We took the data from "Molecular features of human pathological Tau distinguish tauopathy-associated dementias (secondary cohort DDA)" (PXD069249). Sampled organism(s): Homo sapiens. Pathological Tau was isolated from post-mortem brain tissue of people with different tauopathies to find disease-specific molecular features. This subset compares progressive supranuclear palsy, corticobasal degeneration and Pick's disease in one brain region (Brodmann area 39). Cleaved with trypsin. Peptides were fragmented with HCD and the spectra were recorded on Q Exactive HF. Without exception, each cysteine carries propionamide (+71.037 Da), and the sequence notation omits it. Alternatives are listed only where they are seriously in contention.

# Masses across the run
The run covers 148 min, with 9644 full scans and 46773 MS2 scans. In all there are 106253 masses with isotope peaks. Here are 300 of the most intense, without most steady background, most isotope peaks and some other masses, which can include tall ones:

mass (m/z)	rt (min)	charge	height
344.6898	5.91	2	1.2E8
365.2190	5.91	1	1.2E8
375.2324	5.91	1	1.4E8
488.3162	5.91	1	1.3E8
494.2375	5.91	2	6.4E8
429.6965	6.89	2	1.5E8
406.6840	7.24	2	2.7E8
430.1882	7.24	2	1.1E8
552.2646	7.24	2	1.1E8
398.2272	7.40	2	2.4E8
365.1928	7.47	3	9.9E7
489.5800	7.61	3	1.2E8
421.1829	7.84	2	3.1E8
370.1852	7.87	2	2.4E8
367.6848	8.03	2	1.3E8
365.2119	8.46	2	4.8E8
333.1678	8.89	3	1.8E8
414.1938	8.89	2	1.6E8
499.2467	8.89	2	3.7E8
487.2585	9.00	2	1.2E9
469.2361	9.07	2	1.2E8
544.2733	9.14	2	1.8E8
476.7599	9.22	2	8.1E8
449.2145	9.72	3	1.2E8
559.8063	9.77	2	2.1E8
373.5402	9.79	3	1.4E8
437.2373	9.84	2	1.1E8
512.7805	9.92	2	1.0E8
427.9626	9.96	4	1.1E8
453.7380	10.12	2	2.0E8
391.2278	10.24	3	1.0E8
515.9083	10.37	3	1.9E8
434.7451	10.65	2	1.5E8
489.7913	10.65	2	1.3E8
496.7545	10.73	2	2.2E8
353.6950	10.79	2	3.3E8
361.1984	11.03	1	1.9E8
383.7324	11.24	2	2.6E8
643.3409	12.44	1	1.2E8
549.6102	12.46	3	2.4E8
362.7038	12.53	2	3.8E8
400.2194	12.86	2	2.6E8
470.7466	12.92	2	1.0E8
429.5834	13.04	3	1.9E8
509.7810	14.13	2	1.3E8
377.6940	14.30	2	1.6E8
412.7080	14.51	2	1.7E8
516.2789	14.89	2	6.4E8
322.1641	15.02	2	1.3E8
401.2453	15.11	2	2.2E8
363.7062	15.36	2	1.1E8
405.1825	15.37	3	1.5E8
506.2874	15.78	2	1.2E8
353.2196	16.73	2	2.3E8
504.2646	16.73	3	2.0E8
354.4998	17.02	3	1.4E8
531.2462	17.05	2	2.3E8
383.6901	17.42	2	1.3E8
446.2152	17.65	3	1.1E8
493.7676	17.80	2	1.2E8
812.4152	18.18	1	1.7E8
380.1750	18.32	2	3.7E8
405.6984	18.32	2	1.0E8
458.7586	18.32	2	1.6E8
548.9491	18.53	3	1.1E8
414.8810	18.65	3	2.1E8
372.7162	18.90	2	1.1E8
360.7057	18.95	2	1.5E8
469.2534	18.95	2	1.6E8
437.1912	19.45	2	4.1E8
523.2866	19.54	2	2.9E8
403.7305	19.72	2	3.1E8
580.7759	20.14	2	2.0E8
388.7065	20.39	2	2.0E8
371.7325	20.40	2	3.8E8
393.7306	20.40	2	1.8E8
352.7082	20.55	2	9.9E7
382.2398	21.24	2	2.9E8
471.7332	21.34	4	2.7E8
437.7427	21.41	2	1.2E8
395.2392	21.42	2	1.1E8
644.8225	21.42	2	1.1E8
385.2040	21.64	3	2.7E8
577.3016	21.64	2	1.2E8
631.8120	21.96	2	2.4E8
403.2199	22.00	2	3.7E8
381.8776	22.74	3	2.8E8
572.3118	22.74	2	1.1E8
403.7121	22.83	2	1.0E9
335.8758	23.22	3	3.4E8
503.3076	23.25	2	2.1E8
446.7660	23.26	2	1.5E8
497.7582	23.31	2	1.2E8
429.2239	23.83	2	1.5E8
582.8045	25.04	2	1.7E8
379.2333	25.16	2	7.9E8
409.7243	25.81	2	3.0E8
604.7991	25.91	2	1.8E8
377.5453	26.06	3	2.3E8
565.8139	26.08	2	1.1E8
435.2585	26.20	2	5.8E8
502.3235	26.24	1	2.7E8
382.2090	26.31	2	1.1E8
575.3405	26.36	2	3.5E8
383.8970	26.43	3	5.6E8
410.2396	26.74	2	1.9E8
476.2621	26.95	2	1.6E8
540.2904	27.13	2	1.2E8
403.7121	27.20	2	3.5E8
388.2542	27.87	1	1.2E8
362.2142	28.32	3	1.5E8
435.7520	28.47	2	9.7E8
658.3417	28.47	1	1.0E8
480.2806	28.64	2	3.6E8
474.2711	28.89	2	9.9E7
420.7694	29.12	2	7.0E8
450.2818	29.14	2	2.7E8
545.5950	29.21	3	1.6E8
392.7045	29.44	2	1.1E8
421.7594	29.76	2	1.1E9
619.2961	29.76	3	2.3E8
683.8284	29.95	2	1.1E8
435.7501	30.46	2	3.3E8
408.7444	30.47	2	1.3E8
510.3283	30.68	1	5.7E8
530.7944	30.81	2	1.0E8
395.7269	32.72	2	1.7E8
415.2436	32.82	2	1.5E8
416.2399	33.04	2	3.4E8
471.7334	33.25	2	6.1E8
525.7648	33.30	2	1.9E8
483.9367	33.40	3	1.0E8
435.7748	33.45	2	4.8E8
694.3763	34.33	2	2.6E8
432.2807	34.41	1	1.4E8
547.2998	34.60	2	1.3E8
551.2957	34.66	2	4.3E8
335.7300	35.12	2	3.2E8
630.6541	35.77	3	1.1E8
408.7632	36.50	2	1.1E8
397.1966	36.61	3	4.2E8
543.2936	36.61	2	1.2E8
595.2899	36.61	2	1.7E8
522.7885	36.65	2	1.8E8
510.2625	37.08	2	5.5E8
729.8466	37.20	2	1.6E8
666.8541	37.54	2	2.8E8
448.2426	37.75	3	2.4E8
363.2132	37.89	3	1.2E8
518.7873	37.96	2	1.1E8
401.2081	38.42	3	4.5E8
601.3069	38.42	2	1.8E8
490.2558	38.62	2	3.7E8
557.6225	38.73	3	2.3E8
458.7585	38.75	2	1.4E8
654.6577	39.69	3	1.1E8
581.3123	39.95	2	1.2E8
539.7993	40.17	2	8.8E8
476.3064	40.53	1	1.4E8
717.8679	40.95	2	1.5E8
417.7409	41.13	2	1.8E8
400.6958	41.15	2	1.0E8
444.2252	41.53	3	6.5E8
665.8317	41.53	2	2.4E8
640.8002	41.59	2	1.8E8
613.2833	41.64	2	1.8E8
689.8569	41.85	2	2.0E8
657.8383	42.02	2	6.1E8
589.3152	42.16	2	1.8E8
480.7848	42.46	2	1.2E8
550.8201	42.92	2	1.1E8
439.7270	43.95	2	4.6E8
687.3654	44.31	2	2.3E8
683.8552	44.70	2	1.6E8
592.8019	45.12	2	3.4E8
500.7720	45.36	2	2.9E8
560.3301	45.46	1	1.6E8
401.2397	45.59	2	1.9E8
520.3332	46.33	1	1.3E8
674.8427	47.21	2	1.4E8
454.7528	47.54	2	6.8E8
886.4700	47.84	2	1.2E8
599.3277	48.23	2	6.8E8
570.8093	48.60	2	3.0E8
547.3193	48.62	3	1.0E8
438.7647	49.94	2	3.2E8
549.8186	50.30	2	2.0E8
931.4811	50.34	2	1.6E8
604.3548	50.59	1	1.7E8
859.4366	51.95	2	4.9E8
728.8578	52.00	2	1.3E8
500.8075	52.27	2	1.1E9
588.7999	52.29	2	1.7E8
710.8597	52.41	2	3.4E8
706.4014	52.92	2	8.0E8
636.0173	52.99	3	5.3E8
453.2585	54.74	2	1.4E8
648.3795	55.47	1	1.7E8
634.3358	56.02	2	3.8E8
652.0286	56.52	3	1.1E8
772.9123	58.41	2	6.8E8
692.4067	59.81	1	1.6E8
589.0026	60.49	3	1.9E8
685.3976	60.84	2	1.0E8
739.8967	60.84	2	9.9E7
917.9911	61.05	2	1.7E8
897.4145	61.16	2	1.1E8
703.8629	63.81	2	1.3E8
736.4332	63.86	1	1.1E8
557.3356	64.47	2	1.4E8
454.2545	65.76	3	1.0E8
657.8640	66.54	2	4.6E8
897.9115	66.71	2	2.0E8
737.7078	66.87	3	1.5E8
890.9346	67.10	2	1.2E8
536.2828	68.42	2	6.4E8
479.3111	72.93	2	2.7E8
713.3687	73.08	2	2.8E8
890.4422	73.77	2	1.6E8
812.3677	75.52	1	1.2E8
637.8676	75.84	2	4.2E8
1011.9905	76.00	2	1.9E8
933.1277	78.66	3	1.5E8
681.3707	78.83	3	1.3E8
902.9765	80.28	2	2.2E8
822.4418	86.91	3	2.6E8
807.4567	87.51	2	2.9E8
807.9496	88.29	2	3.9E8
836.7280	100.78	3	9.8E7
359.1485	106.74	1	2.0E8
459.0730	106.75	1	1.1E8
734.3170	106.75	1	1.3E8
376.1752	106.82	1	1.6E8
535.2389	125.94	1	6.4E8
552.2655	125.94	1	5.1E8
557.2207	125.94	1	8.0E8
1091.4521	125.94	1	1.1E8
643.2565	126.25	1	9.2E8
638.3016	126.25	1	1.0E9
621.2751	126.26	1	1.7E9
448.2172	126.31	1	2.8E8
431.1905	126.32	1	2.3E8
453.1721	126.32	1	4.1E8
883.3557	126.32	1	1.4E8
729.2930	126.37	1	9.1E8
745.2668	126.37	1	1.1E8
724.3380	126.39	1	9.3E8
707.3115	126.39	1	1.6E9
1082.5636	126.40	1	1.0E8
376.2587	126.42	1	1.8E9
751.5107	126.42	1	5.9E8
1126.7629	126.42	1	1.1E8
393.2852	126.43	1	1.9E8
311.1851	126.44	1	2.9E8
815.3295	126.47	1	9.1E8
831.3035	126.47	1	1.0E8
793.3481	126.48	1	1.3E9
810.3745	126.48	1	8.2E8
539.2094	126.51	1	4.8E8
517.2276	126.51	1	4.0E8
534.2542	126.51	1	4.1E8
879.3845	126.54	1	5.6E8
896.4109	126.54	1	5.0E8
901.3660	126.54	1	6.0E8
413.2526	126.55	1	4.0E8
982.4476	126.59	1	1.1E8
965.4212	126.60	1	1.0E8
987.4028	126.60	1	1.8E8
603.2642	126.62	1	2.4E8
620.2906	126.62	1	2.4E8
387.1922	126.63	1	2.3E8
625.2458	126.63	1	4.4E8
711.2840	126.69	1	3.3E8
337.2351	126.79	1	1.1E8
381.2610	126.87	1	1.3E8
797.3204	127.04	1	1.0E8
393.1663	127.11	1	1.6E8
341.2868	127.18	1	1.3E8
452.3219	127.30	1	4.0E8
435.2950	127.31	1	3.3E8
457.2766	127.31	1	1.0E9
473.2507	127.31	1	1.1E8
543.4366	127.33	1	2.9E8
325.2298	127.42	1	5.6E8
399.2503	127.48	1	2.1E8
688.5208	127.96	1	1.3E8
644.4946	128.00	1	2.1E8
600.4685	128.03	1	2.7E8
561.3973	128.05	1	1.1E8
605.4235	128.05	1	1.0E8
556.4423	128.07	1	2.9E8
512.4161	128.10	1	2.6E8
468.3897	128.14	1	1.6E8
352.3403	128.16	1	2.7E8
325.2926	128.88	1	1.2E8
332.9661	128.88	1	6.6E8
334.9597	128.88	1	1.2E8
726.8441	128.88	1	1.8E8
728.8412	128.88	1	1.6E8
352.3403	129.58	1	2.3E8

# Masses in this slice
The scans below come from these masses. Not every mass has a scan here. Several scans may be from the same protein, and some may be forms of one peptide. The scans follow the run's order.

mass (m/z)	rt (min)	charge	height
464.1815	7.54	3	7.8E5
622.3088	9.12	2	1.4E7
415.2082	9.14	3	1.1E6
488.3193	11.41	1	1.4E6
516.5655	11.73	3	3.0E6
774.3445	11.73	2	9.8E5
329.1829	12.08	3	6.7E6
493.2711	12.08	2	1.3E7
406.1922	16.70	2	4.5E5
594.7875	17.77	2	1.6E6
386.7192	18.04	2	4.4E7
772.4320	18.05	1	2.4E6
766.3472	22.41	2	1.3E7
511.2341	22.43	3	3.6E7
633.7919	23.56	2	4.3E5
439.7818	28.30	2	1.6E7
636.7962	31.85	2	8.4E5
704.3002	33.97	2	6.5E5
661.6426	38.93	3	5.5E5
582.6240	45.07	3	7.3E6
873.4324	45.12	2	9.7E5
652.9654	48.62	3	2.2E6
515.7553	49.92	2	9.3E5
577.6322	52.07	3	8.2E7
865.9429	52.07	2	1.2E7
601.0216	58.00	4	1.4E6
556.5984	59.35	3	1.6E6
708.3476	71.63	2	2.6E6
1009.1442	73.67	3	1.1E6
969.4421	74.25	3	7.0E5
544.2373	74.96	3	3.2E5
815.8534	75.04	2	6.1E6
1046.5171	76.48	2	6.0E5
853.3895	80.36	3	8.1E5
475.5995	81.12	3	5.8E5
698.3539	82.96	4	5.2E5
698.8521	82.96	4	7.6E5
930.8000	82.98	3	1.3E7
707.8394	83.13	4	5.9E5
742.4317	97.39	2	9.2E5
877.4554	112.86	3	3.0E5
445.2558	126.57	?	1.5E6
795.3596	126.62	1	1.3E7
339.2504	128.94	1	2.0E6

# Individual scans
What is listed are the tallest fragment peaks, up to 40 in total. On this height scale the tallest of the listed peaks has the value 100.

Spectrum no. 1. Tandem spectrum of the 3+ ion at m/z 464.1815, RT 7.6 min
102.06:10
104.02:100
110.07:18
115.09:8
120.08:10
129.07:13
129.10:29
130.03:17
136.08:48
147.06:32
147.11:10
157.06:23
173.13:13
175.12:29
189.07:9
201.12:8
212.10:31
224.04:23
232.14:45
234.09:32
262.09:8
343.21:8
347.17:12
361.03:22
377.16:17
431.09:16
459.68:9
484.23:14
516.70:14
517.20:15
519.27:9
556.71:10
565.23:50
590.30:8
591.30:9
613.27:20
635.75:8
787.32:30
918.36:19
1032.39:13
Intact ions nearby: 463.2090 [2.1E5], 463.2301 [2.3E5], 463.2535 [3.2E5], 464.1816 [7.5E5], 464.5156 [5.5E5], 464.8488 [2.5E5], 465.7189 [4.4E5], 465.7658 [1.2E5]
Fragment ions: 102.06: Imm-E | 110.07: Imm-H | 147.06: a1 | 175.12: y1 | 212.10: internal-PN | 232.14: y2 | 234.09: a2 | 262.09: b2 | 347.17: y3 | 377.16: y9^3+ | 459.68: y7^2+ | 484.23: y4 | 516.70: y8^2+ | 517.20: y8^2+ M+1 | 556.71: y9-17^2+ | 565.23: y9^2+ | 613.27: y5 | 787.32: y6 | 918.36: y7 | 1032.39: y8
Best candidate: CSPNMCEHDGR
Posterior probability: 99%
Source protein: Contactin-associated protein 1 (CNTNAP1, P78357)

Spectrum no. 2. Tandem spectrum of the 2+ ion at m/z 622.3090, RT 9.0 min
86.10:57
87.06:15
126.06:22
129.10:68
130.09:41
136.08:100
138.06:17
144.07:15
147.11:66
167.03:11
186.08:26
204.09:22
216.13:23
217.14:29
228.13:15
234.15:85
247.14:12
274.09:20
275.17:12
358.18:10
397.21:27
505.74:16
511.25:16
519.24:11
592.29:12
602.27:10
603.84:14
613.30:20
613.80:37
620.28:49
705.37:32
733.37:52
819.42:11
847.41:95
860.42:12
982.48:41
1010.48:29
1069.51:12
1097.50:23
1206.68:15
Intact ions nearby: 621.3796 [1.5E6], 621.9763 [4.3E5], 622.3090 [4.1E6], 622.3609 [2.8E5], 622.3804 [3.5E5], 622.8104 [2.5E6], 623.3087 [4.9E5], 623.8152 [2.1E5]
Fragment ions: 86.10: Imm-L/I | 87.06: Imm-N | 129.10: y1-18 | 130.09: y1-17 | 136.08: Imm-Y | 147.11: y1 | 216.13: y2-18 | 228.13: internal-IN | 234.15: y2 | 358.18: b6-18^2+ | 397.21: y3 | 505.74: b8^2+ | 511.25: y4 | 519.24: b4 | 592.29: a5 | 602.27: b5-18 | 613.30: p-18^2+ | 613.80: p-17^2+ | 620.28: b5 | 705.37: a6 | 733.37: b6 | 819.42: a7 | 847.41: b7 | 982.48: a8 | 1010.48: b8 | 1069.51: y9-18 | 1097.50: b9
Best candidate: RSTCTINYSK
Posterior probability: 99%
Source protein: Alpha-aminoadipic semialdehyde dehydrogenase (ALDH7A1, P49419)

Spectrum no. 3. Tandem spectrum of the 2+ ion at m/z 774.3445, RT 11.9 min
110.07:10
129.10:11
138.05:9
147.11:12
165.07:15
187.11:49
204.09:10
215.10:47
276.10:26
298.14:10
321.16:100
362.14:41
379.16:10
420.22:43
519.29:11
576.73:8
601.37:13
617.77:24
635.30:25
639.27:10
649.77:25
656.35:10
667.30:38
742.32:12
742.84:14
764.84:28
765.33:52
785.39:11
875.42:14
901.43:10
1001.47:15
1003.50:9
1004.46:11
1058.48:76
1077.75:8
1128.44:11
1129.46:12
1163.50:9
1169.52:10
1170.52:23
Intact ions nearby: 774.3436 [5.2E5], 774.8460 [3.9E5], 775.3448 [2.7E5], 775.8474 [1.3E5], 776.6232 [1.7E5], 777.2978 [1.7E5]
Fragment ions: 110.07: Imm-H | 129.10: y1-18 | 147.11: y1 | 187.11: a2 | 215.10: b2 | 276.10: internal-M(ox)Q | 298.14: b3-64 | 321.16: y2 | 362.14: b3 | 420.22: y3 | 519.29: y4 | 635.30: y11-64^2+ | 656.35: y5 | 667.30: y11^2+ | 765.33: p-18^2+ | 785.39: y6 | 1001.47: y8 | 1058.48: y9 | 1128.44: b10 | 1169.52: y10-17
Best candidate: DVM(ox)QGTDEHVVCK
Posterior probability: 99%
Source protein: Immunoglobulin heavy constant mu (IGHM, P01871)

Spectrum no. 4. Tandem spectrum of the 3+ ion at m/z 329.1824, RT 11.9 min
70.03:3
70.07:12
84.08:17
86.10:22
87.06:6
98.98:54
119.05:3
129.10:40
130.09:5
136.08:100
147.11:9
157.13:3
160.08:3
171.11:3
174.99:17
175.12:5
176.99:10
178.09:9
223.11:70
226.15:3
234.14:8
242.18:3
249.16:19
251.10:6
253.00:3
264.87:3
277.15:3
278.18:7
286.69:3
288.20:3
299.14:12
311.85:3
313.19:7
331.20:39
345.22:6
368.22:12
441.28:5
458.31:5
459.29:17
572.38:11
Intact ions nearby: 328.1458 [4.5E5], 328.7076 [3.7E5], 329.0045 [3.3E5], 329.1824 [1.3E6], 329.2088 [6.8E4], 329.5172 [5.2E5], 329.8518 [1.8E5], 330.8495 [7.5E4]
Fragment ions: 70.07: Imm-P | 84.08: Imm-K-17 | 86.10: Imm-L/I | 129.10: y1-18 | 130.09: y1-17 | 136.08: Imm-Y | 147.11: y1 | 223.11: a2 | 226.15: internal-KP | 234.14: y2 | 242.18: internal-LK | 249.16: internal-YL-28 | 251.10: b2 | 277.15: internal-YL | 286.69: y5^2+ | 313.19: y3-18 | 331.20: y3 | 368.22: y6^2+ | 441.28: y4-18 | 459.29: y4 | 572.38: y5
Best candidate: SYYLKPSK
Posterior probability: 99%
Source protein: Protein NipSnap homolog 3A (NIPSNAP3A, Q9UFN0)

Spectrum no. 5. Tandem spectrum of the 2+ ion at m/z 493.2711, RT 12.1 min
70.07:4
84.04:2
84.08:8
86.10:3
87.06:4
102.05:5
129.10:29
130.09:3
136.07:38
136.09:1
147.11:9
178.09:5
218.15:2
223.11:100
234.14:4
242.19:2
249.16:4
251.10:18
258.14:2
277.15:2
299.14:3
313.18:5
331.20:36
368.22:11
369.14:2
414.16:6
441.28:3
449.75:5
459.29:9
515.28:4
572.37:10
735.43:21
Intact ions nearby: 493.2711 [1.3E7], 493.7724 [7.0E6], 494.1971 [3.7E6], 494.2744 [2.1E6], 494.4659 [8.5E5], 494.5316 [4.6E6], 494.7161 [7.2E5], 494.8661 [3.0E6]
The same neutral mass as scan 4, at another charge and at about the same time. The peaks in common include scan 4's b2, y1, y2, y3, y4, y5 and y6^2+.
Fragment ions: 70.07: Imm-P | 84.08: Imm-K-17 | 86.10: Imm-L/I | 129.10: y1-18 | 130.09: y1-17 | 136.07: Imm-Y | 147.11: y1 | 223.11: a2 | 234.14: y2 | 242.19: internal-LK | 249.16: internal-YL-28 | 251.10: b2 | 277.15: internal-YL | 313.18: y3-18 | 331.20: y3 | 368.22: y6^2+ | 414.16: b3 | 441.28: y4-18 | 449.75: y7^2+ | 459.29: y4 | 572.37: y5 | 735.43: y6
Best candidate: SYYLKPSK
Posterior probability: 99%
Source protein: Protein NipSnap homolog 3A (NIPSNAP3A, Q9UFN0)

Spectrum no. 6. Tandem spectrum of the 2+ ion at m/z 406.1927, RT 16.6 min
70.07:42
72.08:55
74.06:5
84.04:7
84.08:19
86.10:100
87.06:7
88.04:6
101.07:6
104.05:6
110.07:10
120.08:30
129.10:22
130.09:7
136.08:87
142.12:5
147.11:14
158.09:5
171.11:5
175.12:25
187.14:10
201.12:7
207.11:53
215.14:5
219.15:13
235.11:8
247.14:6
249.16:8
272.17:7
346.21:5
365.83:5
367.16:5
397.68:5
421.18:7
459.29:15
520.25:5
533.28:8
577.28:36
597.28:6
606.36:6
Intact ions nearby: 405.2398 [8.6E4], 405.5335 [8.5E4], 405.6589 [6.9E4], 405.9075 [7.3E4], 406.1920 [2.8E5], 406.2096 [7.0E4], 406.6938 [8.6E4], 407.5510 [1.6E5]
Fragment ions: 72.08: Imm-V | 88.04: Imm-D | 104.05: Imm-M | 136.08: Imm-Y | 158.09: y1-17 | 175.12: y1 | 207.11: a2 | 235.11: b2 | 397.68: p-17^2+ | 421.18: y3 | 520.25: y4 | 577.28: y5
Best candidate: AYGVMDR
Posterior probability: 95%
Source protein: Proteasome subunit beta type-5 (PSMB5, P28074)

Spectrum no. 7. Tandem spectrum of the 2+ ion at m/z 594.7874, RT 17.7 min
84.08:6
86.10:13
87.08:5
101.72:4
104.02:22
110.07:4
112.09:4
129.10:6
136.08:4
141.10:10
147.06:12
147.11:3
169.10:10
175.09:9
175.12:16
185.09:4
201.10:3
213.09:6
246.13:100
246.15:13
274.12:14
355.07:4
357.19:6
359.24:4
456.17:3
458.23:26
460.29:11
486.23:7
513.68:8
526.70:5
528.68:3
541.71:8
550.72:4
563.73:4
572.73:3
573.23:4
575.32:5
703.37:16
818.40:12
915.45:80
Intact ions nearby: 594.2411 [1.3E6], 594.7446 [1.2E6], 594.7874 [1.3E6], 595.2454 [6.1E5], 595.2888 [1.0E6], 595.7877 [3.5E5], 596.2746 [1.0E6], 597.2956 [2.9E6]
Fragment ions: 86.10: Imm-L/I | 112.09: Imm-R-17 | 147.06: a1 | 175.12: y1 | 185.09: internal-PD-28 | 213.09: internal-PD | 246.13: a2 | 274.12: b2 | 359.24: y3 | 456.17: internal-PDQD | 458.23: y8^2+ | 460.29: y4 | 575.32: y5 | 703.37: y6 | 818.40: y7 | 915.45: y8
Best candidate: CVPDQDTAIR
Posterior probability: 99%
Source protein: Immunoglobulin heavy constant mu (IGHM, P01871) (or a close relative)

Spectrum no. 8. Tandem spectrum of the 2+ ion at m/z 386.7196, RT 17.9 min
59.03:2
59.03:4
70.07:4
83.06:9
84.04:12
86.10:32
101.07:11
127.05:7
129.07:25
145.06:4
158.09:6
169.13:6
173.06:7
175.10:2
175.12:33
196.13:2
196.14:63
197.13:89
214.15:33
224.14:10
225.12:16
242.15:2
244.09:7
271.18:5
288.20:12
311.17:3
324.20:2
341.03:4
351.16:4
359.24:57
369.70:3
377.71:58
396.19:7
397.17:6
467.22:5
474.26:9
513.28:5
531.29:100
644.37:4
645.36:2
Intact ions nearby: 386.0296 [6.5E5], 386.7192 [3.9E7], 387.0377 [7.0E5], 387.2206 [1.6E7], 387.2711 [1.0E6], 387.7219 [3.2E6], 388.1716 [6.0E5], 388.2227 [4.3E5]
Fragment ions: 84.04: Imm-Q-17 | 86.10: Imm-L/I | 101.07: a1 | 145.06: internal-GD-28 | 158.09: y1-17 | 173.06: internal-GD | 175.12: y1 | 214.15: a2 | 224.14: b2-18 | 225.12: b2-17 | 242.15: b2 | 244.09: internal-GDA | 271.18: a3 | 288.20: y2 | 359.24: y3 | 377.71: p-18^2+ | 396.19: b4-18 | 397.17: b4-17 | 467.22: b5-18 | 474.26: y4 | 513.28: y5-18 | 531.29: y5 | 644.37: y6
Best candidate: QIGDALR
Posterior probability: 99%
Source protein: Alpha-aminoadipic semialdehyde dehydrogenase (ALDH7A1, P49419) (or a close relative)

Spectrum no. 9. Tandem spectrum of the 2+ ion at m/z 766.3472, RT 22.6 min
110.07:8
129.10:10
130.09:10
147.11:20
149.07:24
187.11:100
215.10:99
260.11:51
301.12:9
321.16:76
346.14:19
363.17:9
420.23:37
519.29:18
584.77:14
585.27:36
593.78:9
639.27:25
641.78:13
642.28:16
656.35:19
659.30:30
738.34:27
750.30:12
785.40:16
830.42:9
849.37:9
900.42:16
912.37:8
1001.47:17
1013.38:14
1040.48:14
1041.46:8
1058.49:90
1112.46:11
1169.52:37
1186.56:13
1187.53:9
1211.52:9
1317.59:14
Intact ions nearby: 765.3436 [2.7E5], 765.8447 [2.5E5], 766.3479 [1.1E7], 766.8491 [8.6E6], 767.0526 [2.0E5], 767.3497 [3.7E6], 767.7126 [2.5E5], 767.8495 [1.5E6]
Against scan 3, this peptide measures about 15.99 Da lighter. Recurring here: scan 3's y1, y2, y3, y4, y5, y6, y8 and y9. Moved by the same mass, divided by the ion's charge: scan 3's b3 to 346.14, b10 to 1112.46, y11^2+ to 659.30.
Fragment ions: 110.07: Imm-H | 129.10: y1-18 | 130.09: y1-17 | 147.11: y1 | 187.11: a2 | 215.10: b2 | 260.11: internal-MQ | 321.16: y2 | 346.14: b3 | 420.23: y3 | 519.29: y4 | 584.77: y10-18^2+ | 585.27: y10-17^2+ | 593.78: y10^2+ | 656.35: y5 | 659.30: y11^2+ | 785.40: y6 | 900.42: y7 | 1001.47: y8 | 1040.48: y9-18 | 1041.46: y9-17 | 1058.49: y9 | 1112.46: b10 | 1169.52: y10-17 | 1186.56: y10 | 1317.59: y11
Best candidate: DVMQGTDEHVVCK
Posterior probability: 99%
Source protein: Immunoglobulin heavy constant mu (IGHM, P01871)

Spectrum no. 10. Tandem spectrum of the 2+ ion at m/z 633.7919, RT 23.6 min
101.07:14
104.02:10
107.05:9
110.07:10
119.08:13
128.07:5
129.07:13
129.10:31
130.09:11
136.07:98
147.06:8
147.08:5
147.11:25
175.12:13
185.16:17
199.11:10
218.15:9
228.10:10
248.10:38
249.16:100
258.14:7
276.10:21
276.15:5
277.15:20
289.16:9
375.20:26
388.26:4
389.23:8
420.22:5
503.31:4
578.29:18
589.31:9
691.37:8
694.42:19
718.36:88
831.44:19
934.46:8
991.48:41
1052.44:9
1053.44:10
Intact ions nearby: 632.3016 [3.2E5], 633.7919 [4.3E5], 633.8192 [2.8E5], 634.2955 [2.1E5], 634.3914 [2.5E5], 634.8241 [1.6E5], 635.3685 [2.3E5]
Fragment ions: 129.10: y1-18 | 130.09: y1-17 | 147.11: y1 | 218.15: y2 | 248.10: a2 | 276.10: b2 | 420.22: y4 | 578.29: y6 | 691.37: y7 | 934.46: y10 | 991.48: y11
Best candidate: TCGGADIGTAMAK
Posterior probability: 99%
Source protein: Alpha-aminoadipic semialdehyde dehydrogenase (ALDH7A1, P49419)

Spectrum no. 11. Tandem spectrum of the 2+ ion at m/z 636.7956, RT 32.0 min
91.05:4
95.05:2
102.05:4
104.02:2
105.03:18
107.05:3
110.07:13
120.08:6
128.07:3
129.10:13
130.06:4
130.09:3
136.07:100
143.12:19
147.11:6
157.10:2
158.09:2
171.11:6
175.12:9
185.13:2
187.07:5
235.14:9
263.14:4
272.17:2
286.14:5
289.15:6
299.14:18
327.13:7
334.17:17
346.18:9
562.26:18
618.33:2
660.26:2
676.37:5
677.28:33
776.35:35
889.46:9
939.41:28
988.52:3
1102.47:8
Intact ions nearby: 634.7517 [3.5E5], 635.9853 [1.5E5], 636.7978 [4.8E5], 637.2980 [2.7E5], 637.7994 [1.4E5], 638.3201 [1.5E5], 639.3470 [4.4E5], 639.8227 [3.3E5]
Fragment ions: 102.05: Imm-E | 136.07: Imm-Y | 143.12: a2 | 158.09: y1-17 | 171.11: b2 | 175.12: y1 | 187.07: internal-EG | 235.14: internal-YV-28 | 263.14: internal-YV | 299.14: internal-YY-28 | 327.13: internal-YY | 334.17: b3 | 346.18: y3 | 562.26: y5 | 660.26: y6-17 | 677.28: y6 | 776.35: y7 | 939.41: y8 | 1102.47: y9
Best candidate: GLYYVDSEGNR
Posterior probability: 99%
Source protein: Proteasome subunit beta type-5 (PSMB5, P28074)

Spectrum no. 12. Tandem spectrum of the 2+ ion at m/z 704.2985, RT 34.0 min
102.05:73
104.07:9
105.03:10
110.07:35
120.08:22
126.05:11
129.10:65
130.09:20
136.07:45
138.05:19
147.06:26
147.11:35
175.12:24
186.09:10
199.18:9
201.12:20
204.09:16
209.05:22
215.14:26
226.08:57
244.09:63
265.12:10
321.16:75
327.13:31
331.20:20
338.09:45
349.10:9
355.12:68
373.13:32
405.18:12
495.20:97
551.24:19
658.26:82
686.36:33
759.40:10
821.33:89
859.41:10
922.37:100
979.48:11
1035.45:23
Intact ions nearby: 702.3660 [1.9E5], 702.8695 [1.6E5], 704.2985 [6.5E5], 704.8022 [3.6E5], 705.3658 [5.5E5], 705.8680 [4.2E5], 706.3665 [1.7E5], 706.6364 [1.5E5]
Fragment ions: 102.05: a1 | 129.10: y1-18 | 130.09: y1-17 | 136.07: Imm-Y | 147.11: y1 | 215.14: internal-LT | 226.08: b2-18 | 244.09: b2 | 265.12: internal-TY | 321.16: y2 | 349.10: internal-CC | 355.12: b3-18 | 373.13: b3 | 495.20: y3 | 658.26: y4 | 821.33: y5 | 922.37: y6 | 1035.45: y7
Best candidate: ENELTYYCCK
Posterior probability: 99%
Source protein: CD59 glycoprotein (CD59, P13987)

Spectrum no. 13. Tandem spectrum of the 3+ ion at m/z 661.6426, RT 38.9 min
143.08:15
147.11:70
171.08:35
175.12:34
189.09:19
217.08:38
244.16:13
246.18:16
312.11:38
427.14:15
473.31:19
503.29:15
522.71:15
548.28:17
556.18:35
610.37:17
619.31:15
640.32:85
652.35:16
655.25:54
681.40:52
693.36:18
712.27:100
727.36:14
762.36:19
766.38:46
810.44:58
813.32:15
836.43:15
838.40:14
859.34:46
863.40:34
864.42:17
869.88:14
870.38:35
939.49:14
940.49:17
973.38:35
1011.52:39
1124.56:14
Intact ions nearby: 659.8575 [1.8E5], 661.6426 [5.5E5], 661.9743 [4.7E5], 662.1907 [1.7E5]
Fragment ions: 147.11: y1 | 246.18: y2 | 312.11: b2 | 427.14: b3 | 473.31: y4 | 522.71: b9^2+ | 556.18: b4 | 610.37: y5 | 655.25: b5 | 681.40: y6 | 712.27: b6 | 810.44: y7 | 859.34: b7 | 939.49: y8 | 940.49: y8 M+1 | 973.38: b8 | 1124.56: y10
Best candidate: HCDEVGFNAEEAHNIVK
Posterior probability: 90%
Source protein: Dynein light chain Tctex-type 3 (DYNLT3, P51808)

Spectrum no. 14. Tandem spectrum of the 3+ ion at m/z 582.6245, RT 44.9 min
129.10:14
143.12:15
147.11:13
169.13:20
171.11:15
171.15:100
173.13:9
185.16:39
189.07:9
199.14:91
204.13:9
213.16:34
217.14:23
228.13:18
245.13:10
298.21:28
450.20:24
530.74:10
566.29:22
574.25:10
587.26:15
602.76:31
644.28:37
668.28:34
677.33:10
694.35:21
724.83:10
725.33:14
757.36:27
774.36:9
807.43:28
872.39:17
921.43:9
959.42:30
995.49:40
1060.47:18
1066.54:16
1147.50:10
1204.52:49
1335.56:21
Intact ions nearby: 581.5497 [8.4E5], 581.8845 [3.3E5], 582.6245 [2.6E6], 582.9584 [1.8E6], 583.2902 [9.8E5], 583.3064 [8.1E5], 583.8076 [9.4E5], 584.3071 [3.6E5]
Fragment ions: 129.10: y1-18 | 147.11: y1 | 171.15: a2 | 185.16: internal-VL-28 | 189.07: internal-MG | 199.14: b2 | 213.16: internal-VL | 217.14: internal-LM-28 | 245.13: internal-LM | 298.21: b3 | 450.20: y3 | 530.74: y9^2+ | 587.26: y4 | 602.76: y11^2+ | 644.28: y5 | 668.28: y12^2+ | 724.83: y13^2+ | 725.33: y13^2+ M+1 | 757.36: y6 | 774.36: y14^2+ | 872.39: y7 | 959.42: y8 | 1060.47: y9 | 1147.50: y10 | 1204.52: y11 | 1335.56: y12
Best candidate: VVVLMGSTSDLGHCEK
Posterior probability: 99%
Source protein: Bifunctional phosphoribosylaminoimidazole carboxylase/phosphoribosylaminoimidazole succinocarboxamide synthetase (PAICS, P22234)
Probably mixed in: VAGMLQSFQGK/2 at m/z 583.31, with 171.11: b2 | 204.13: y2 | 228.13: b3 | 566.29: y5 | 694.35: y6 | 807.43: y7 | 995.49: y9

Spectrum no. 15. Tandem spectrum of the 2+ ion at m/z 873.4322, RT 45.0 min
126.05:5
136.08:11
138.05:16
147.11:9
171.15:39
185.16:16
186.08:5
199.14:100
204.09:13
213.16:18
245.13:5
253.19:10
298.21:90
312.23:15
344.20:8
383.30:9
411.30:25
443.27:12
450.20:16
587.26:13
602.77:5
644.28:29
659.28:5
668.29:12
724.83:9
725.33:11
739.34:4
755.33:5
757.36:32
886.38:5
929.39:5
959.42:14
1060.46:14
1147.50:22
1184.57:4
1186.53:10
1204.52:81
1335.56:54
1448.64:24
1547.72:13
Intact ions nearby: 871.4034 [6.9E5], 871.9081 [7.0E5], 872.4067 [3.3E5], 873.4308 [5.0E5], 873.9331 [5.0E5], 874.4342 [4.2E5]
The same neutral mass as scan 14, in a different charge state and at about the same time. The peaks in common include scan 14's y6, y8, y10, y11, y11^2+, y12, y12^2+ and y13^2+.
Fragment ions: 147.11: y1 | 171.15: a2 | 185.16: internal-VL-28 | 199.14: b2 | 213.16: internal-VL | 245.13: internal-LM | 298.21: b3 | 312.23: internal-VVL | 344.20: internal-VLM | 383.30: a4 | 411.30: b4 | 443.27: internal-VVLM | 450.20: y3 | 587.26: y4 | 602.77: y11^2+ | 644.28: y5 | 659.28: y12-18^2+ | 668.29: y12^2+ | 724.83: y13^2+ | 725.33: y13^2+ M+1 | 757.36: y6 | 959.42: y8 | 1147.50: y10 | 1204.52: y11 | 1335.56: y12 | 1448.64: y13 | 1547.72: y14
Best candidate: VVVLMGSTSDLGHCEK
Posterior probability: 99%
Source protein: Bifunctional phosphoribosylaminoimidazole carboxylase/phosphoribosylaminoimidazole succinocarboxamide synthetase (PAICS, P22234)

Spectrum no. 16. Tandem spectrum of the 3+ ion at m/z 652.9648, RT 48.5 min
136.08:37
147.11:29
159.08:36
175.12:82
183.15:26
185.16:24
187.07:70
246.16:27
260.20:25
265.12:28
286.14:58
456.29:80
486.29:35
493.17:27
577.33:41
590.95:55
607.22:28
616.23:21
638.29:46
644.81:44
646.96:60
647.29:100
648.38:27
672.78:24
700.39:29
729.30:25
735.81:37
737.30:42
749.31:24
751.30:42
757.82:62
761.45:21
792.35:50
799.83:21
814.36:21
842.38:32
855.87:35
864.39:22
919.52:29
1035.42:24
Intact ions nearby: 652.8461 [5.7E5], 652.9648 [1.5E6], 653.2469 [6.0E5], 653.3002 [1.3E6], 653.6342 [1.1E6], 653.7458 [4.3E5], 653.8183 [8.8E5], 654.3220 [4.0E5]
Fragment ions: 136.08: Imm-Y | 159.08: a2 | 175.12: y1 | 187.07: b2 | 246.16: y2 | 286.14: b3 | 456.29: y4 | 590.95: y15^3+ | 646.96: p-18^3+ | 647.29: p-17^3+ | 729.30: y12^2+
Best candidate: GEVITTYCPANNEPIAR with a calcium ion in place of two protons (+37.947 Da); the site is not settled
Posterior probability: 40%
Source protein: Alpha-aminoadipic semialdehyde dehydrogenase (ALDH7A1, P49419), if the peptide is right

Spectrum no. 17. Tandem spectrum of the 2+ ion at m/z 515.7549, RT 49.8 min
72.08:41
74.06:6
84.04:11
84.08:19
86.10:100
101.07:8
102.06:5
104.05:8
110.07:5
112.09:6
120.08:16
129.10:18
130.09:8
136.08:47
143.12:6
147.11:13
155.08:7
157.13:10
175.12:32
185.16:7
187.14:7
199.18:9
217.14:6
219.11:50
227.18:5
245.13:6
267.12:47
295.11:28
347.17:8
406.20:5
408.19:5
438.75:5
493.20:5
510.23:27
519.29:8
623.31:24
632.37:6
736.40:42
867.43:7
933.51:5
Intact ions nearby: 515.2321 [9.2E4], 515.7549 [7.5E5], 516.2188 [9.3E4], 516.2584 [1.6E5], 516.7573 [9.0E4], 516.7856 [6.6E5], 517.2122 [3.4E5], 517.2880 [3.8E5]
Fragment ions: 86.10: Imm-L/I | 104.05: Imm-M | 112.09: Imm-R-17 | 136.08: Imm-Y | 175.12: y1 | 199.18: internal-LL-28 | 217.14: internal-ML-28 | 227.18: internal-LL | 245.13: internal-ML | 267.12: a2 | 295.11: b2 | 347.17: y3 | 408.19: b3 | 493.20: y4-17 | 510.23: y4 | 623.31: y5 | 736.40: y6 | 867.43: y7
Best candidate: YMLLYGDR
Posterior probability: 99%
Source protein: Contactin-associated protein 1 (CNTNAP1, P78357)

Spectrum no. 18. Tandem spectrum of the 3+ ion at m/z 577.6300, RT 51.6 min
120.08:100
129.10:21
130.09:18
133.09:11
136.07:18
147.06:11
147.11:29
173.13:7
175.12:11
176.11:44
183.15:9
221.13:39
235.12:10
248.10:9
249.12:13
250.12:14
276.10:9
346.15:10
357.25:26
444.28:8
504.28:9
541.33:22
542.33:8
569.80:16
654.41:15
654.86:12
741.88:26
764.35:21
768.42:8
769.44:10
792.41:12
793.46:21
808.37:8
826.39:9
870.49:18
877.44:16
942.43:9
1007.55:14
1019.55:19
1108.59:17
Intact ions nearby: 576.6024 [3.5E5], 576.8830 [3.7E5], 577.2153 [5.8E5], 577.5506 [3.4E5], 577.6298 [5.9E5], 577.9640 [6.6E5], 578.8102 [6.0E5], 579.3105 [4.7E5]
Fragment ions: 120.08: Imm-F | 129.10: y1-18 | 130.09: y1-17 | 147.11: y1 | 221.13: a2 | 248.10: internal-TC-28 | 249.12: b2 | 276.10: internal-TC | 357.25: y3 | 444.28: y4 | 504.28: y9^2+ | 541.33: y5 | 654.41: y6 | 654.86: y12^2+ | 741.88: y13^2+ | 769.44: y7 | 792.41: y14^2+ | 870.49: y8 | 1007.55: y9 | 1108.59: y10
Best candidate: FTCTVTHTDLPSPLK
Posterior probability: 99%
Source protein: Immunoglobulin heavy constant mu (IGHM, P01871) (or a close relative)

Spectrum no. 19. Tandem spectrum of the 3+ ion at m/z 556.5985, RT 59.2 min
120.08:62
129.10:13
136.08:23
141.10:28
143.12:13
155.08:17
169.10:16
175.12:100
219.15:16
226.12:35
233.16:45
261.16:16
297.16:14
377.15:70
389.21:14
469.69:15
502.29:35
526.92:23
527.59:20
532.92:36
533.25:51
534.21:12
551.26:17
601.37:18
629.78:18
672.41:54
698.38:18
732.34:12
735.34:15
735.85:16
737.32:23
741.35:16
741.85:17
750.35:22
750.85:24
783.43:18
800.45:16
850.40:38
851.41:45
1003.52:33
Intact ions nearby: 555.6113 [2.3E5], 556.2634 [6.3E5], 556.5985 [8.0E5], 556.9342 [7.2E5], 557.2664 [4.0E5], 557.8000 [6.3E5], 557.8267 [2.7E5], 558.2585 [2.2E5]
Fragment ions: none made
Best candidate: unidentified

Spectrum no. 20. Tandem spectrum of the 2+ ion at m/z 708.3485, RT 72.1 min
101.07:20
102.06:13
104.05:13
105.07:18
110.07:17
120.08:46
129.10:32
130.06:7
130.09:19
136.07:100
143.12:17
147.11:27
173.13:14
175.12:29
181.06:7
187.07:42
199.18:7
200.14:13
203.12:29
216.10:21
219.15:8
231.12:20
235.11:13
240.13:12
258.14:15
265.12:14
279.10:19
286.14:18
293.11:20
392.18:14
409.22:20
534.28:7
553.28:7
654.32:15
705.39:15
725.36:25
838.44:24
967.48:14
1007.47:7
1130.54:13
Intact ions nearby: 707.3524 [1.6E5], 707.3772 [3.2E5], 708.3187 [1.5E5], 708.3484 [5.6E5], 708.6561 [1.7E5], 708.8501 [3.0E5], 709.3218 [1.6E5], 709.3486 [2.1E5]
Fragment ions: 101.07: Imm-Q | 102.06: a1 | 104.05: Imm-M | 120.08: Imm-F | 129.10: y1-18 | 130.09: y1-17 | 136.07: Imm-Y | 147.11: y1 | 187.07: b2 | 258.14: a3 | 265.12: internal-YE-28 | 286.14: b3 | 293.11: internal-YE | 392.18: internal-VYE | 553.28: y4 | 654.32: y5 | 725.36: y6 | 838.44: y7 | 967.48: y8 | 1130.54: y9
Best candidate: EGVYELATFQMK
Posterior probability: 99%
Source protein: Protein NipSnap homolog 3A (NIPSNAP3A, Q9UFN0)

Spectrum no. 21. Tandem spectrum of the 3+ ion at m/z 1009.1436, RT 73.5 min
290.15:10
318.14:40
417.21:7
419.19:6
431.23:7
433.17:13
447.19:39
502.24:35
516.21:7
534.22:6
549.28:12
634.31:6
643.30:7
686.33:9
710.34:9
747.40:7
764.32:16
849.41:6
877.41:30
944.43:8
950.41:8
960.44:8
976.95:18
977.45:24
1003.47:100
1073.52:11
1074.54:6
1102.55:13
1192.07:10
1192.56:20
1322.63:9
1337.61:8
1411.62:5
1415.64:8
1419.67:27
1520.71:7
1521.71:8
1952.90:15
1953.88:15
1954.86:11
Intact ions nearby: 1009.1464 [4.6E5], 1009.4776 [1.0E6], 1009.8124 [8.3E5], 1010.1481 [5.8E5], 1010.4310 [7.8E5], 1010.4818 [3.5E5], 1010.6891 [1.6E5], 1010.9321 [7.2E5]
Fragment ions: 318.14: internal-PGY | 417.21: internal-VPGY | 419.19: internal-TPGY | 431.23: internal-PGYI | 433.17: internal-PGYD | 447.19: internal-PGYE | 502.24: y9^2+ | 534.22: internal-PGYDT | 549.28: y5 | 643.30: b6 | 686.33: y6 | 710.34: y13^2+ | 849.41: y7 | 960.44: b9 | 976.95: y18^2+ | 977.45: y18^2+ M+1 | 1003.47: y9 | 1073.52: b10 | 1102.55: y10 | 1192.07: y22^2+ | 1192.56: y22^2+ M+1 | 1322.63: y12 | 1419.67: y13 | 1520.71: y14 | 1521.71: y14 M+1 | 1952.90: y18
Best candidate: PVPGYEPGYIPGYDTPGYVPGYHGPGYR
Posterior probability: 90%
Source protein: Contactin-associated protein 1 (CNTNAP1, P78357)

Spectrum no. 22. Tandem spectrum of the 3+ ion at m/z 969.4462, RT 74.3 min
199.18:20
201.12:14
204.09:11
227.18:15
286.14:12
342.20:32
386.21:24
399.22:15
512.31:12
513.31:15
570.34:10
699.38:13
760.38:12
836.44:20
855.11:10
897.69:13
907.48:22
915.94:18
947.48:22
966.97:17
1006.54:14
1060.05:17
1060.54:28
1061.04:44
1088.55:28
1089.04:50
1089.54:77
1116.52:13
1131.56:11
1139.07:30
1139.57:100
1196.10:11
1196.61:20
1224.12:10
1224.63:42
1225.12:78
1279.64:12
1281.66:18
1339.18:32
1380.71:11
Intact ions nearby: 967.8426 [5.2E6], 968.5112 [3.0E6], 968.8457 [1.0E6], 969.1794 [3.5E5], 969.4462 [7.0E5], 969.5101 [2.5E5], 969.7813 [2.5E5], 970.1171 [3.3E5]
Fragment ions: 201.12: b2 | 386.21: y3 | 570.34: y5 | 699.38: y6 | 836.44: y7 | 907.48: y8 | 915.94: y16^2+ | 1006.54: y9 | 1116.52: y19^2+ | 1279.64: y11 | 1380.71: y12
Best candidate: TVSEEEWNTGETYTCVVAHEALPNR
Posterior probability: 90%
Source protein: Immunoglobulin heavy constant mu (IGHM, P01871)

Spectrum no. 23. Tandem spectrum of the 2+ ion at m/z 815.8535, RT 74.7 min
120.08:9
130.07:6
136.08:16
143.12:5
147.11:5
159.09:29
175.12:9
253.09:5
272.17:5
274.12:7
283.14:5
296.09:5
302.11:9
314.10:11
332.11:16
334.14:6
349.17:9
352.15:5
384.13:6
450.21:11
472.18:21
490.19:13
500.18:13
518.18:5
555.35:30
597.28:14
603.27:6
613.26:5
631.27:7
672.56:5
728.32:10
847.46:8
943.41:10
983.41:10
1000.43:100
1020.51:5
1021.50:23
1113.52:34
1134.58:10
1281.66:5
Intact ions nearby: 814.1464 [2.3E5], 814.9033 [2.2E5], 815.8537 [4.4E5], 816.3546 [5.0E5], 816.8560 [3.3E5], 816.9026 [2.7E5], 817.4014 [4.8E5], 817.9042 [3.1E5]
Fragment ions: 120.08: Imm-F | 159.09: Imm-W | 175.12: y1 | 274.12: internal-DW-28 | 302.11: internal-DW | 314.10: b3-18 | 332.11: b3 | 349.17: y2 | 450.21: y3 | 490.19: a4 | 500.18: b4-18 | 518.18: b4 | 597.28: y4 | 603.27: a5 | 613.26: b5-18 | 631.27: b5 | 728.32: y5 | 943.41: y7 | 983.41: y8-17 | 1000.43: y8 | 1113.52: y9
Best candidate: ESDWLGQSMFTCR
Posterior probability: 99%
Source protein: Immunoglobulin heavy constant mu (IGHM, P01871)

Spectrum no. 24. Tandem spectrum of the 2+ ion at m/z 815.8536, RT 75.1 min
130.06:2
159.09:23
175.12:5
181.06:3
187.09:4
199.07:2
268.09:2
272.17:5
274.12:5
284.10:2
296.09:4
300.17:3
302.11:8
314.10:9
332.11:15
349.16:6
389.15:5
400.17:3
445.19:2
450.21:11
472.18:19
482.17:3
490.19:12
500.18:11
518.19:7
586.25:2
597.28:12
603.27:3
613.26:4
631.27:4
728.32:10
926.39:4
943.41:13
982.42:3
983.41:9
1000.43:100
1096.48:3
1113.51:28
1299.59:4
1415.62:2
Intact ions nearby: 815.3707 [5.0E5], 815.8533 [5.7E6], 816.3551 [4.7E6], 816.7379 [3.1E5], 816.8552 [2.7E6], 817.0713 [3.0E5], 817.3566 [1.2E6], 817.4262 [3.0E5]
The same precursor as scan 23 and at about the same time. The peaks in common include scan 23's y1, y2, y3, y4, y5, y7, y8 and y9.
Fragment ions: 159.09: Imm-W | 175.12: y1 | 199.07: b2-18 | 272.17: internal-WL-28 | 274.12: internal-DW-28 | 300.17: internal-WL | 302.11: internal-DW | 314.10: b3-18 | 332.11: b3 | 349.16: y2 | 389.15: internal-SDW | 450.21: y3 | 490.19: a4 | 500.18: b4-18 | 518.19: b4 | 597.28: y4 | 603.27: a5 | 613.26: b5-18 | 631.27: b5 | 728.32: y5 | 926.39: y7-17 | 943.41: y7 | 982.42: y8-18 | 983.41: y8-17 | 1000.43: y8 | 1096.48: y9-17 | 1113.51: y9 | 1299.59: y10
Best candidate: ESDWLGQSMFTCR
Posterior probability: 99%
Source protein: Immunoglobulin heavy constant mu (IGHM, P01871)

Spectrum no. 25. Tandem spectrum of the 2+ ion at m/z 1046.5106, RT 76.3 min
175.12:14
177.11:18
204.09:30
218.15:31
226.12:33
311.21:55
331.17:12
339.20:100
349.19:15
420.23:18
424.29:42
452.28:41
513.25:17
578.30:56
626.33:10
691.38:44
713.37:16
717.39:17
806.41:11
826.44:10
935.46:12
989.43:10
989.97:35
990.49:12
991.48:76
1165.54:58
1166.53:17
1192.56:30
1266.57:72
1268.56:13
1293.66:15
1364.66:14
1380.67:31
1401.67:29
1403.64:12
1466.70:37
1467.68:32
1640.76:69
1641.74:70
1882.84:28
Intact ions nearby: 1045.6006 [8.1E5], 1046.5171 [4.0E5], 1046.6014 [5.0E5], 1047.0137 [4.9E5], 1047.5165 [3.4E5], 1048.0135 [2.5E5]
Compared with scan 10, the neutral mass is about 825.44 Da heavier. Shared peaks include scan 10's y2, y4, y6, y7 and y11.
Fragment ions: 218.15: y2 | 226.12: internal-PGA | 311.21: a4 | 339.20: b4 | 349.19: y3 | 420.23: y4 | 424.29: a5 | 452.28: b5 | 513.25: internal-PGAIC | 578.30: y6 | 626.33: b6 | 691.38: y7 | 713.37: b7 | 806.41: y8 | 826.44: b8 | 989.97: y20^2+ | 991.48: y11 | 1165.54: y12 | 1266.57: y13 | 1401.67: b14 | 1466.70: y15 | 1640.76: y16
Best candidate: LPGAICSLTCGGADIGTAMAK
Posterior probability: 90%
Source protein: Alpha-aminoadipic semialdehyde dehydrogenase (ALDH7A1, P49419)

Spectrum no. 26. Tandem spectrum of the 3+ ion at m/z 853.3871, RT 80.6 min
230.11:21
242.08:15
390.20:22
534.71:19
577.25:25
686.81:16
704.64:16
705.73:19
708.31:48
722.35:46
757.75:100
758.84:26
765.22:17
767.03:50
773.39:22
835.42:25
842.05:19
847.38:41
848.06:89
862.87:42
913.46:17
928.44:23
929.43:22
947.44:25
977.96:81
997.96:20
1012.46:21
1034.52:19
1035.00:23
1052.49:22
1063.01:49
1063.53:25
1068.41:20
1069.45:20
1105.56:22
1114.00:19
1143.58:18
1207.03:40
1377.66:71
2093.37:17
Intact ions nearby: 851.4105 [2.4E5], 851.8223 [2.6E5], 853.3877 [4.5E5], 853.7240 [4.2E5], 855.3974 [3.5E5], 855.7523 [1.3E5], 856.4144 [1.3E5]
Fragment ions: 242.08: b3-18 | 390.20: y4 | 708.31: y15^2+ | 722.35: y8 | 767.03: y23^3+ | 835.42: y9 | 847.38: p-18^3+ | 928.44: y19^2+ | 977.96: y20^2+ | 1012.46: b10-18 | 1034.52: y21^2+ | 1063.01: y22^2+
Best candidate: GSDCGIVNVNIPTSGAEIGGAFGGEK with a calcium ion in place of two protons (+37.947 Da) (unlocalised)
Posterior probability: 40%
Source protein: Alpha-aminoadipic semialdehyde dehydrogenase (ALDH7A1, P49419), if the peptide is right

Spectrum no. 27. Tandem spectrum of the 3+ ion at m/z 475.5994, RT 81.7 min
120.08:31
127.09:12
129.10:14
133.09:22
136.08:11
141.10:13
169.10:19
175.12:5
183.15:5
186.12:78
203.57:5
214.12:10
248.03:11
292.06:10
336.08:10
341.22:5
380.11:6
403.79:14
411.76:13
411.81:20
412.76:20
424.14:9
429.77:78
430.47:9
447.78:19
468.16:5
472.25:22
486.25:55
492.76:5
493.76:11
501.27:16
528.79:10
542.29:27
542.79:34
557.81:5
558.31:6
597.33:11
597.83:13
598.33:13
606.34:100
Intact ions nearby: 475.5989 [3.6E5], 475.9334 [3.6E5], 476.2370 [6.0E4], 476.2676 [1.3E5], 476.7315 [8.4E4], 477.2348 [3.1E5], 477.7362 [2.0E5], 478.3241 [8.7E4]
Fragment ions: 129.10: y1-18 | 186.12: a2 | 214.12: b2 | 341.22: y3 | 492.76: y9-17^2+ | 501.27: y9^2+ | 557.81: y10^2+ | 558.31: y10^2+ M+1 | 597.33: y11-18^2+ | 597.83: y11-18^2+ M+1 | 606.34: y11^2+
Best candidate: NVPLPVIAELPPK with a calcium ion in place of two protons (+37.947 Da); the site is not settled
Posterior probability: 35%
Source protein: Immunoglobulin heavy constant mu (IGHM, P01871) (or a close relative), if the peptide is right

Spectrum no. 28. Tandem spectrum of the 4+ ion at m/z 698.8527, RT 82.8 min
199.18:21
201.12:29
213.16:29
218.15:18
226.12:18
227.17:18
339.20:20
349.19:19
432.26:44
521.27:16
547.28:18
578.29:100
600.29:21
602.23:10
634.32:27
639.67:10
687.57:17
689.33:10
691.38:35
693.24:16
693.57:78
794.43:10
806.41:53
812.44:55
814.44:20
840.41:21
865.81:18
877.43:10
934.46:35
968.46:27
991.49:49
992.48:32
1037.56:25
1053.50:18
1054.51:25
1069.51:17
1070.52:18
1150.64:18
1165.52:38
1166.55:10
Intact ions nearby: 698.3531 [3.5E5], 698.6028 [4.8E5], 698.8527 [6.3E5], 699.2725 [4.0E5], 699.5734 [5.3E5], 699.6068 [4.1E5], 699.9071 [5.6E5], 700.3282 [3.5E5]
Fragment ions: 201.12: y2-17 | 213.16: b2 | 218.15: y2 | 226.12: internal-PGA | 339.20: internal-LPGA | 349.19: y3 | 521.27: y5 | 578.29: y6 | 691.38: y7 | 794.43: b7-18 | 806.41: y8 | 812.44: b7 | 877.43: y9 | 934.46: y10 | 991.49: y11 | 1037.56: b10 | 1150.64: b11 | 1165.52: y12
Best candidate: VLEDNKLPGAICSLTCGGADIGTAMAK selected as M+2
Posterior probability: 99%
Source protein: Alpha-aminoadipic semialdehyde dehydrogenase (ALDH7A1, P49419)

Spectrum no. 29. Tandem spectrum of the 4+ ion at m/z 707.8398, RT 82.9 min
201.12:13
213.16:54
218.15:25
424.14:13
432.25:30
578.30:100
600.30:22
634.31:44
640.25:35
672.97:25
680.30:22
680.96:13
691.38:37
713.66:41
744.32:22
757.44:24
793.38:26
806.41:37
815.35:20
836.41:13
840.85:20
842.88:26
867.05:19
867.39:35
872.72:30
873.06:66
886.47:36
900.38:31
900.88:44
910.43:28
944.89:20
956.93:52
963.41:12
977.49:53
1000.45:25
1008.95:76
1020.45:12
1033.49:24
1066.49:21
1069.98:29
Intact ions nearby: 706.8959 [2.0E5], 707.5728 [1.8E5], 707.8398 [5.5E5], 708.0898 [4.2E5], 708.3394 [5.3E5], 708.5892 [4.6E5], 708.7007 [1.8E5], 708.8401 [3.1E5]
Fragment ions: 201.12: y2-17 | 213.16: b2 | 218.15: y2 | 578.30: y6 | 691.38: y7 | 806.41: y8 | 872.72: y25^3+ | 873.06: y25^3+ M+1 | 910.43: y26^3+
Best candidate: VLEDNKLPGAICSLTCGGADIGTAMAK, carrying a calcium ion in place of two protons (+37.947 Da) at an undetermined site
Posterior probability: 40%
Source protein: Alpha-aminoadipic semialdehyde dehydrogenase (ALDH7A1, P49419), if the peptide is right

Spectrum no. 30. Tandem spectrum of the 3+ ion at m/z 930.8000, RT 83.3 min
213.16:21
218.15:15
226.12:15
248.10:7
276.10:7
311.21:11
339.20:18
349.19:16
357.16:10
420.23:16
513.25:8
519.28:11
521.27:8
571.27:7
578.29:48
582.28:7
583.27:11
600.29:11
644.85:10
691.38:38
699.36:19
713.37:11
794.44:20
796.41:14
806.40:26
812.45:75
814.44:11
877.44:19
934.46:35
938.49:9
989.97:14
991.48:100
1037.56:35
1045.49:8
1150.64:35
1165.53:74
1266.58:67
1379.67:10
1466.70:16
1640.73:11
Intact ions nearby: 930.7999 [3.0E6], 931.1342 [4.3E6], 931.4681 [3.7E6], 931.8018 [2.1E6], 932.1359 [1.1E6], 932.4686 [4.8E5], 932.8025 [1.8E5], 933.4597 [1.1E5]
Against scan 25, the neutral mass is about 698.37 Da heavier. Recurring here: scan 25's y7, y8, y11, y12, y13, y15, y16 and y20^2+. Moved by the same mass: scan 25's b4 to 1037.56 (b10 here), b5 to 1150.64 (b11 here).
Fragment ions: 213.16: b2 | 218.15: y2 | 226.12: internal-PGA | 248.10: internal-TC-28 | 276.10: internal-TC | 339.20: internal-LPGA | 349.19: y3 | 420.23: y4 | 513.25: internal-PGAIC | 519.28: b10^2+ | 521.27: y5 | 571.27: b5 | 578.29: y6 | 583.27: y12^2+ | 691.38: y7 | 699.36: b6 | 794.44: b7-18 | 806.40: y8 | 812.45: b7 | 877.44: y9 | 934.46: y10 | 989.97: y20^2+ | 991.48: y11 | 1037.56: b10 | 1150.64: b11 | 1165.53: y12 | 1266.58: y13 | 1379.67: y14 | 1466.70: y15 | 1640.73: y16
Best candidate: VLEDNKLPGAICSLTCGGADIGTAMAK
Posterior probability: 99%
Source protein: Alpha-aminoadipic semialdehyde dehydrogenase (ALDH7A1, P49419)

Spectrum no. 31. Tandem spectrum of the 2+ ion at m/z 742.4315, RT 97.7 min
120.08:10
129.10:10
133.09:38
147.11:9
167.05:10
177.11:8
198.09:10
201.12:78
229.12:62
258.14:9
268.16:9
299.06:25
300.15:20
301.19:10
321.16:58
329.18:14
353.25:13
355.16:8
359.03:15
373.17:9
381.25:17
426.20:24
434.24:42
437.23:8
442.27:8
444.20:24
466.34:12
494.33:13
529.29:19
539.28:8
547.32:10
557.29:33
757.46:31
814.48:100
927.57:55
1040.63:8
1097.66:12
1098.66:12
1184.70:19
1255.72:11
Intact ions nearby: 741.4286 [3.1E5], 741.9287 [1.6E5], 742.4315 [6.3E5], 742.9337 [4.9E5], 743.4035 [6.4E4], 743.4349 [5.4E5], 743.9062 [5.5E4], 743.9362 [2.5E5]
Fragment ions: 129.10: y1-18 | 147.11: y1 | 201.12: a2 | 229.12: b2 | 258.14: internal-SGL | 268.16: internal-IGP | 300.15: b3 | 321.16: y2 | 329.18: internal-IASG | 381.25: internal-LIGP | 426.20: b5-18 | 434.24: y3 | 444.20: b5 | 529.29: a6 | 539.28: b6-18 | 547.32: y4 | 557.29: b6 | 757.46: y6 | 814.48: y7 | 927.57: y8 | 1184.70: y11
Best candidate: DIASGLIGPLIICK
Posterior probability: 99%
Source protein: Ceruloplasmin (CP, P00450)

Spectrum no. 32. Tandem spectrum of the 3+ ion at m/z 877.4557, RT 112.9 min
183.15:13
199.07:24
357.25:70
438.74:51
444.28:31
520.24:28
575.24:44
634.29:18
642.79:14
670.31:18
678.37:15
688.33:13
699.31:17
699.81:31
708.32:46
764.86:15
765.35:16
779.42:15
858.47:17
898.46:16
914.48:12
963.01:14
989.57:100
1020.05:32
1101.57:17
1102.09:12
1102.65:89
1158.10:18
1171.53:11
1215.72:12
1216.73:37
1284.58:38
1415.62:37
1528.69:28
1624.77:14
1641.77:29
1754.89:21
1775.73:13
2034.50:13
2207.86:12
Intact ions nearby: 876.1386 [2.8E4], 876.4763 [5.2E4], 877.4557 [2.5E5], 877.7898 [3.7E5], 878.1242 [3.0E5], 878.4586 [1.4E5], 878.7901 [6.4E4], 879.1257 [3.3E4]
Fragment ions: none made
Best candidate: unidentified

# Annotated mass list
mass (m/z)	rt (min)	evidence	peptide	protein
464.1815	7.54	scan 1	CSPNMCEHDGR	CNTNAP1
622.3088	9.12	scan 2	RSTCTINYSK	ALDH7A1
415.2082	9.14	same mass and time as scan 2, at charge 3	RSTCTINYSK	ALDH7A1
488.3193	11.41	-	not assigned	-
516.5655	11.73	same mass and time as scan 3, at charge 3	DVM(ox)QGTDEHVVCK	IGHM
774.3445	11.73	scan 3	DVM(ox)QGTDEHVVCK	IGHM
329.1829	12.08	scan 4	SYYLKPSK	NIPSNAP3A
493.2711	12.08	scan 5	SYYLKPSK	NIPSNAP3A
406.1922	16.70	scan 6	AYGVMDR	PSMB5
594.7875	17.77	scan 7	CVPDQDTAIR	IGHM (or a close relative)
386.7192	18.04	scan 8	QIGDALR	ALDH7A1 (or a close relative)
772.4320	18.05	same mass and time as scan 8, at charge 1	QIGDALR	ALDH7A1 (or a close relative)
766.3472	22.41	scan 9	DVMQGTDEHVVCK	IGHM
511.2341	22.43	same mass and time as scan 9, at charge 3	DVMQGTDEHVVCK	IGHM
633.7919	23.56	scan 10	TCGGADIGTAMAK	ALDH7A1
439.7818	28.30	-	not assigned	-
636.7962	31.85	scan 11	GLYYVDSEGNR	PSMB5
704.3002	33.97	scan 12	ENELTYYCCK	CD59
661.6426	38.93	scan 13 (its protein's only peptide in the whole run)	HCDEVGFNAEEAHNIVK	DYNLT3 (rests on one peptide)
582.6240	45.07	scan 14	VVVLMGSTSDLGHCEK	PAICS
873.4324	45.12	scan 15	VVVLMGSTSDLGHCEK	PAICS
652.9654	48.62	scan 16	GEVITTYCPANNEPIAR with a calcium ion in place of two protons (+37.947 Da) (unlocalised) (only a guess)	ALDH7A1, if the peptide is right
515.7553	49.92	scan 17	YMLLYGDR	CNTNAP1
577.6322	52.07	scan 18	FTCTVTHTDLPSPLK	IGHM (or a close relative)
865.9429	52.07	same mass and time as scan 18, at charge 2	FTCTVTHTDLPSPLK	IGHM (or a close relative)
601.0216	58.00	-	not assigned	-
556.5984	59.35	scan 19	not assigned	-
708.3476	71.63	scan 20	EGVYELATFQMK	NIPSNAP3A
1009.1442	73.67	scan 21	PVPGYEPGYIPGYDTPGYVPGYHGPGYR	CNTNAP1
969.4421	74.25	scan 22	TVSEEEWNTGETYTCVVAHEALPNR	IGHM
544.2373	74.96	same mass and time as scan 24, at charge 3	ESDWLGQSMFTCR	IGHM
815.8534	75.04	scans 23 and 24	ESDWLGQSMFTCR	IGHM
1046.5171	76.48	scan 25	LPGAICSLTCGGADIGTAMAK	ALDH7A1
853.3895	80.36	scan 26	GSDCGIVNVNIPTSGAEIGGAFGGEK + a calcium ion in place of two protons (+37.947 Da) (site open) (only a guess)	ALDH7A1, if the peptide is right
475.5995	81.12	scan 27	NVPLPVIAELPPK with a calcium ion in place of two protons (+37.947 Da) (unlocalised) (only a guess)	IGHM (or a close relative), if the peptide is right
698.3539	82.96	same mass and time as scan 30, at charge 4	VLEDNKLPGAICSLTCGGADIGTAMAK	ALDH7A1
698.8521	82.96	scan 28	VLEDNKLPGAICSLTCGGADIGTAMAK selected as M+2	ALDH7A1
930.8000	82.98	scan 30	VLEDNKLPGAICSLTCGGADIGTAMAK	ALDH7A1
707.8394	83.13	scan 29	VLEDNKLPGAICSLTCGGADIGTAMAK plus a calcium ion in place of two protons (+37.947 Da), site not determined (only a guess)	ALDH7A1, if the peptide is right
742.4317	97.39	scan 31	DIASGLIGPLIICK	CP
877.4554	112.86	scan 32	not assigned	-
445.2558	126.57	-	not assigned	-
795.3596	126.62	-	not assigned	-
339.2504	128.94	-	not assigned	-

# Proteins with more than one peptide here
- Scans 1, 17 and 21: 3 peptides of Contactin-associated protein 1 (CNTNAP1, P78357). These scans cover residues 100-107, 544-554 and 1031-1058 of its 1384 residues.
- Scans 2, 8, 10, 25, 28 and 30: 5 peptides of Alpha-aminoadipic semialdehyde dehydrogenase (ALDH7A1, P49419). These scans cover residues 116-122, 237-263 and 519-528 of its 539 residues. 1 of the peptides could also come from a close relative. Scans 16, 26 and 29 may belong here too.
- Scans 3, 7, 9, 18, 22, 23 and 24: 5 peptides of Immunoglobulin heavy constant mu (IGHM, P01871). These scans cover residues 77-89, 186-198, 214-223, 301-315 and 399-423 of its 474 residues. 2 of the peptides could also come from a close relative. Scan 27 may belong here too.
- Scans 4, 5 and 20: 2 peptides of Protein NipSnap homolog 3A (NIPSNAP3A, Q9UFN0). These scans cover residues 41-48 and 143-154 of its 247 residues.
- Scans 6 and 11: 2 peptides of Proteasome subunit beta type-5 (PSMB5, P28074). These scans cover residues 169-179 and 194-200 of its 263 residues.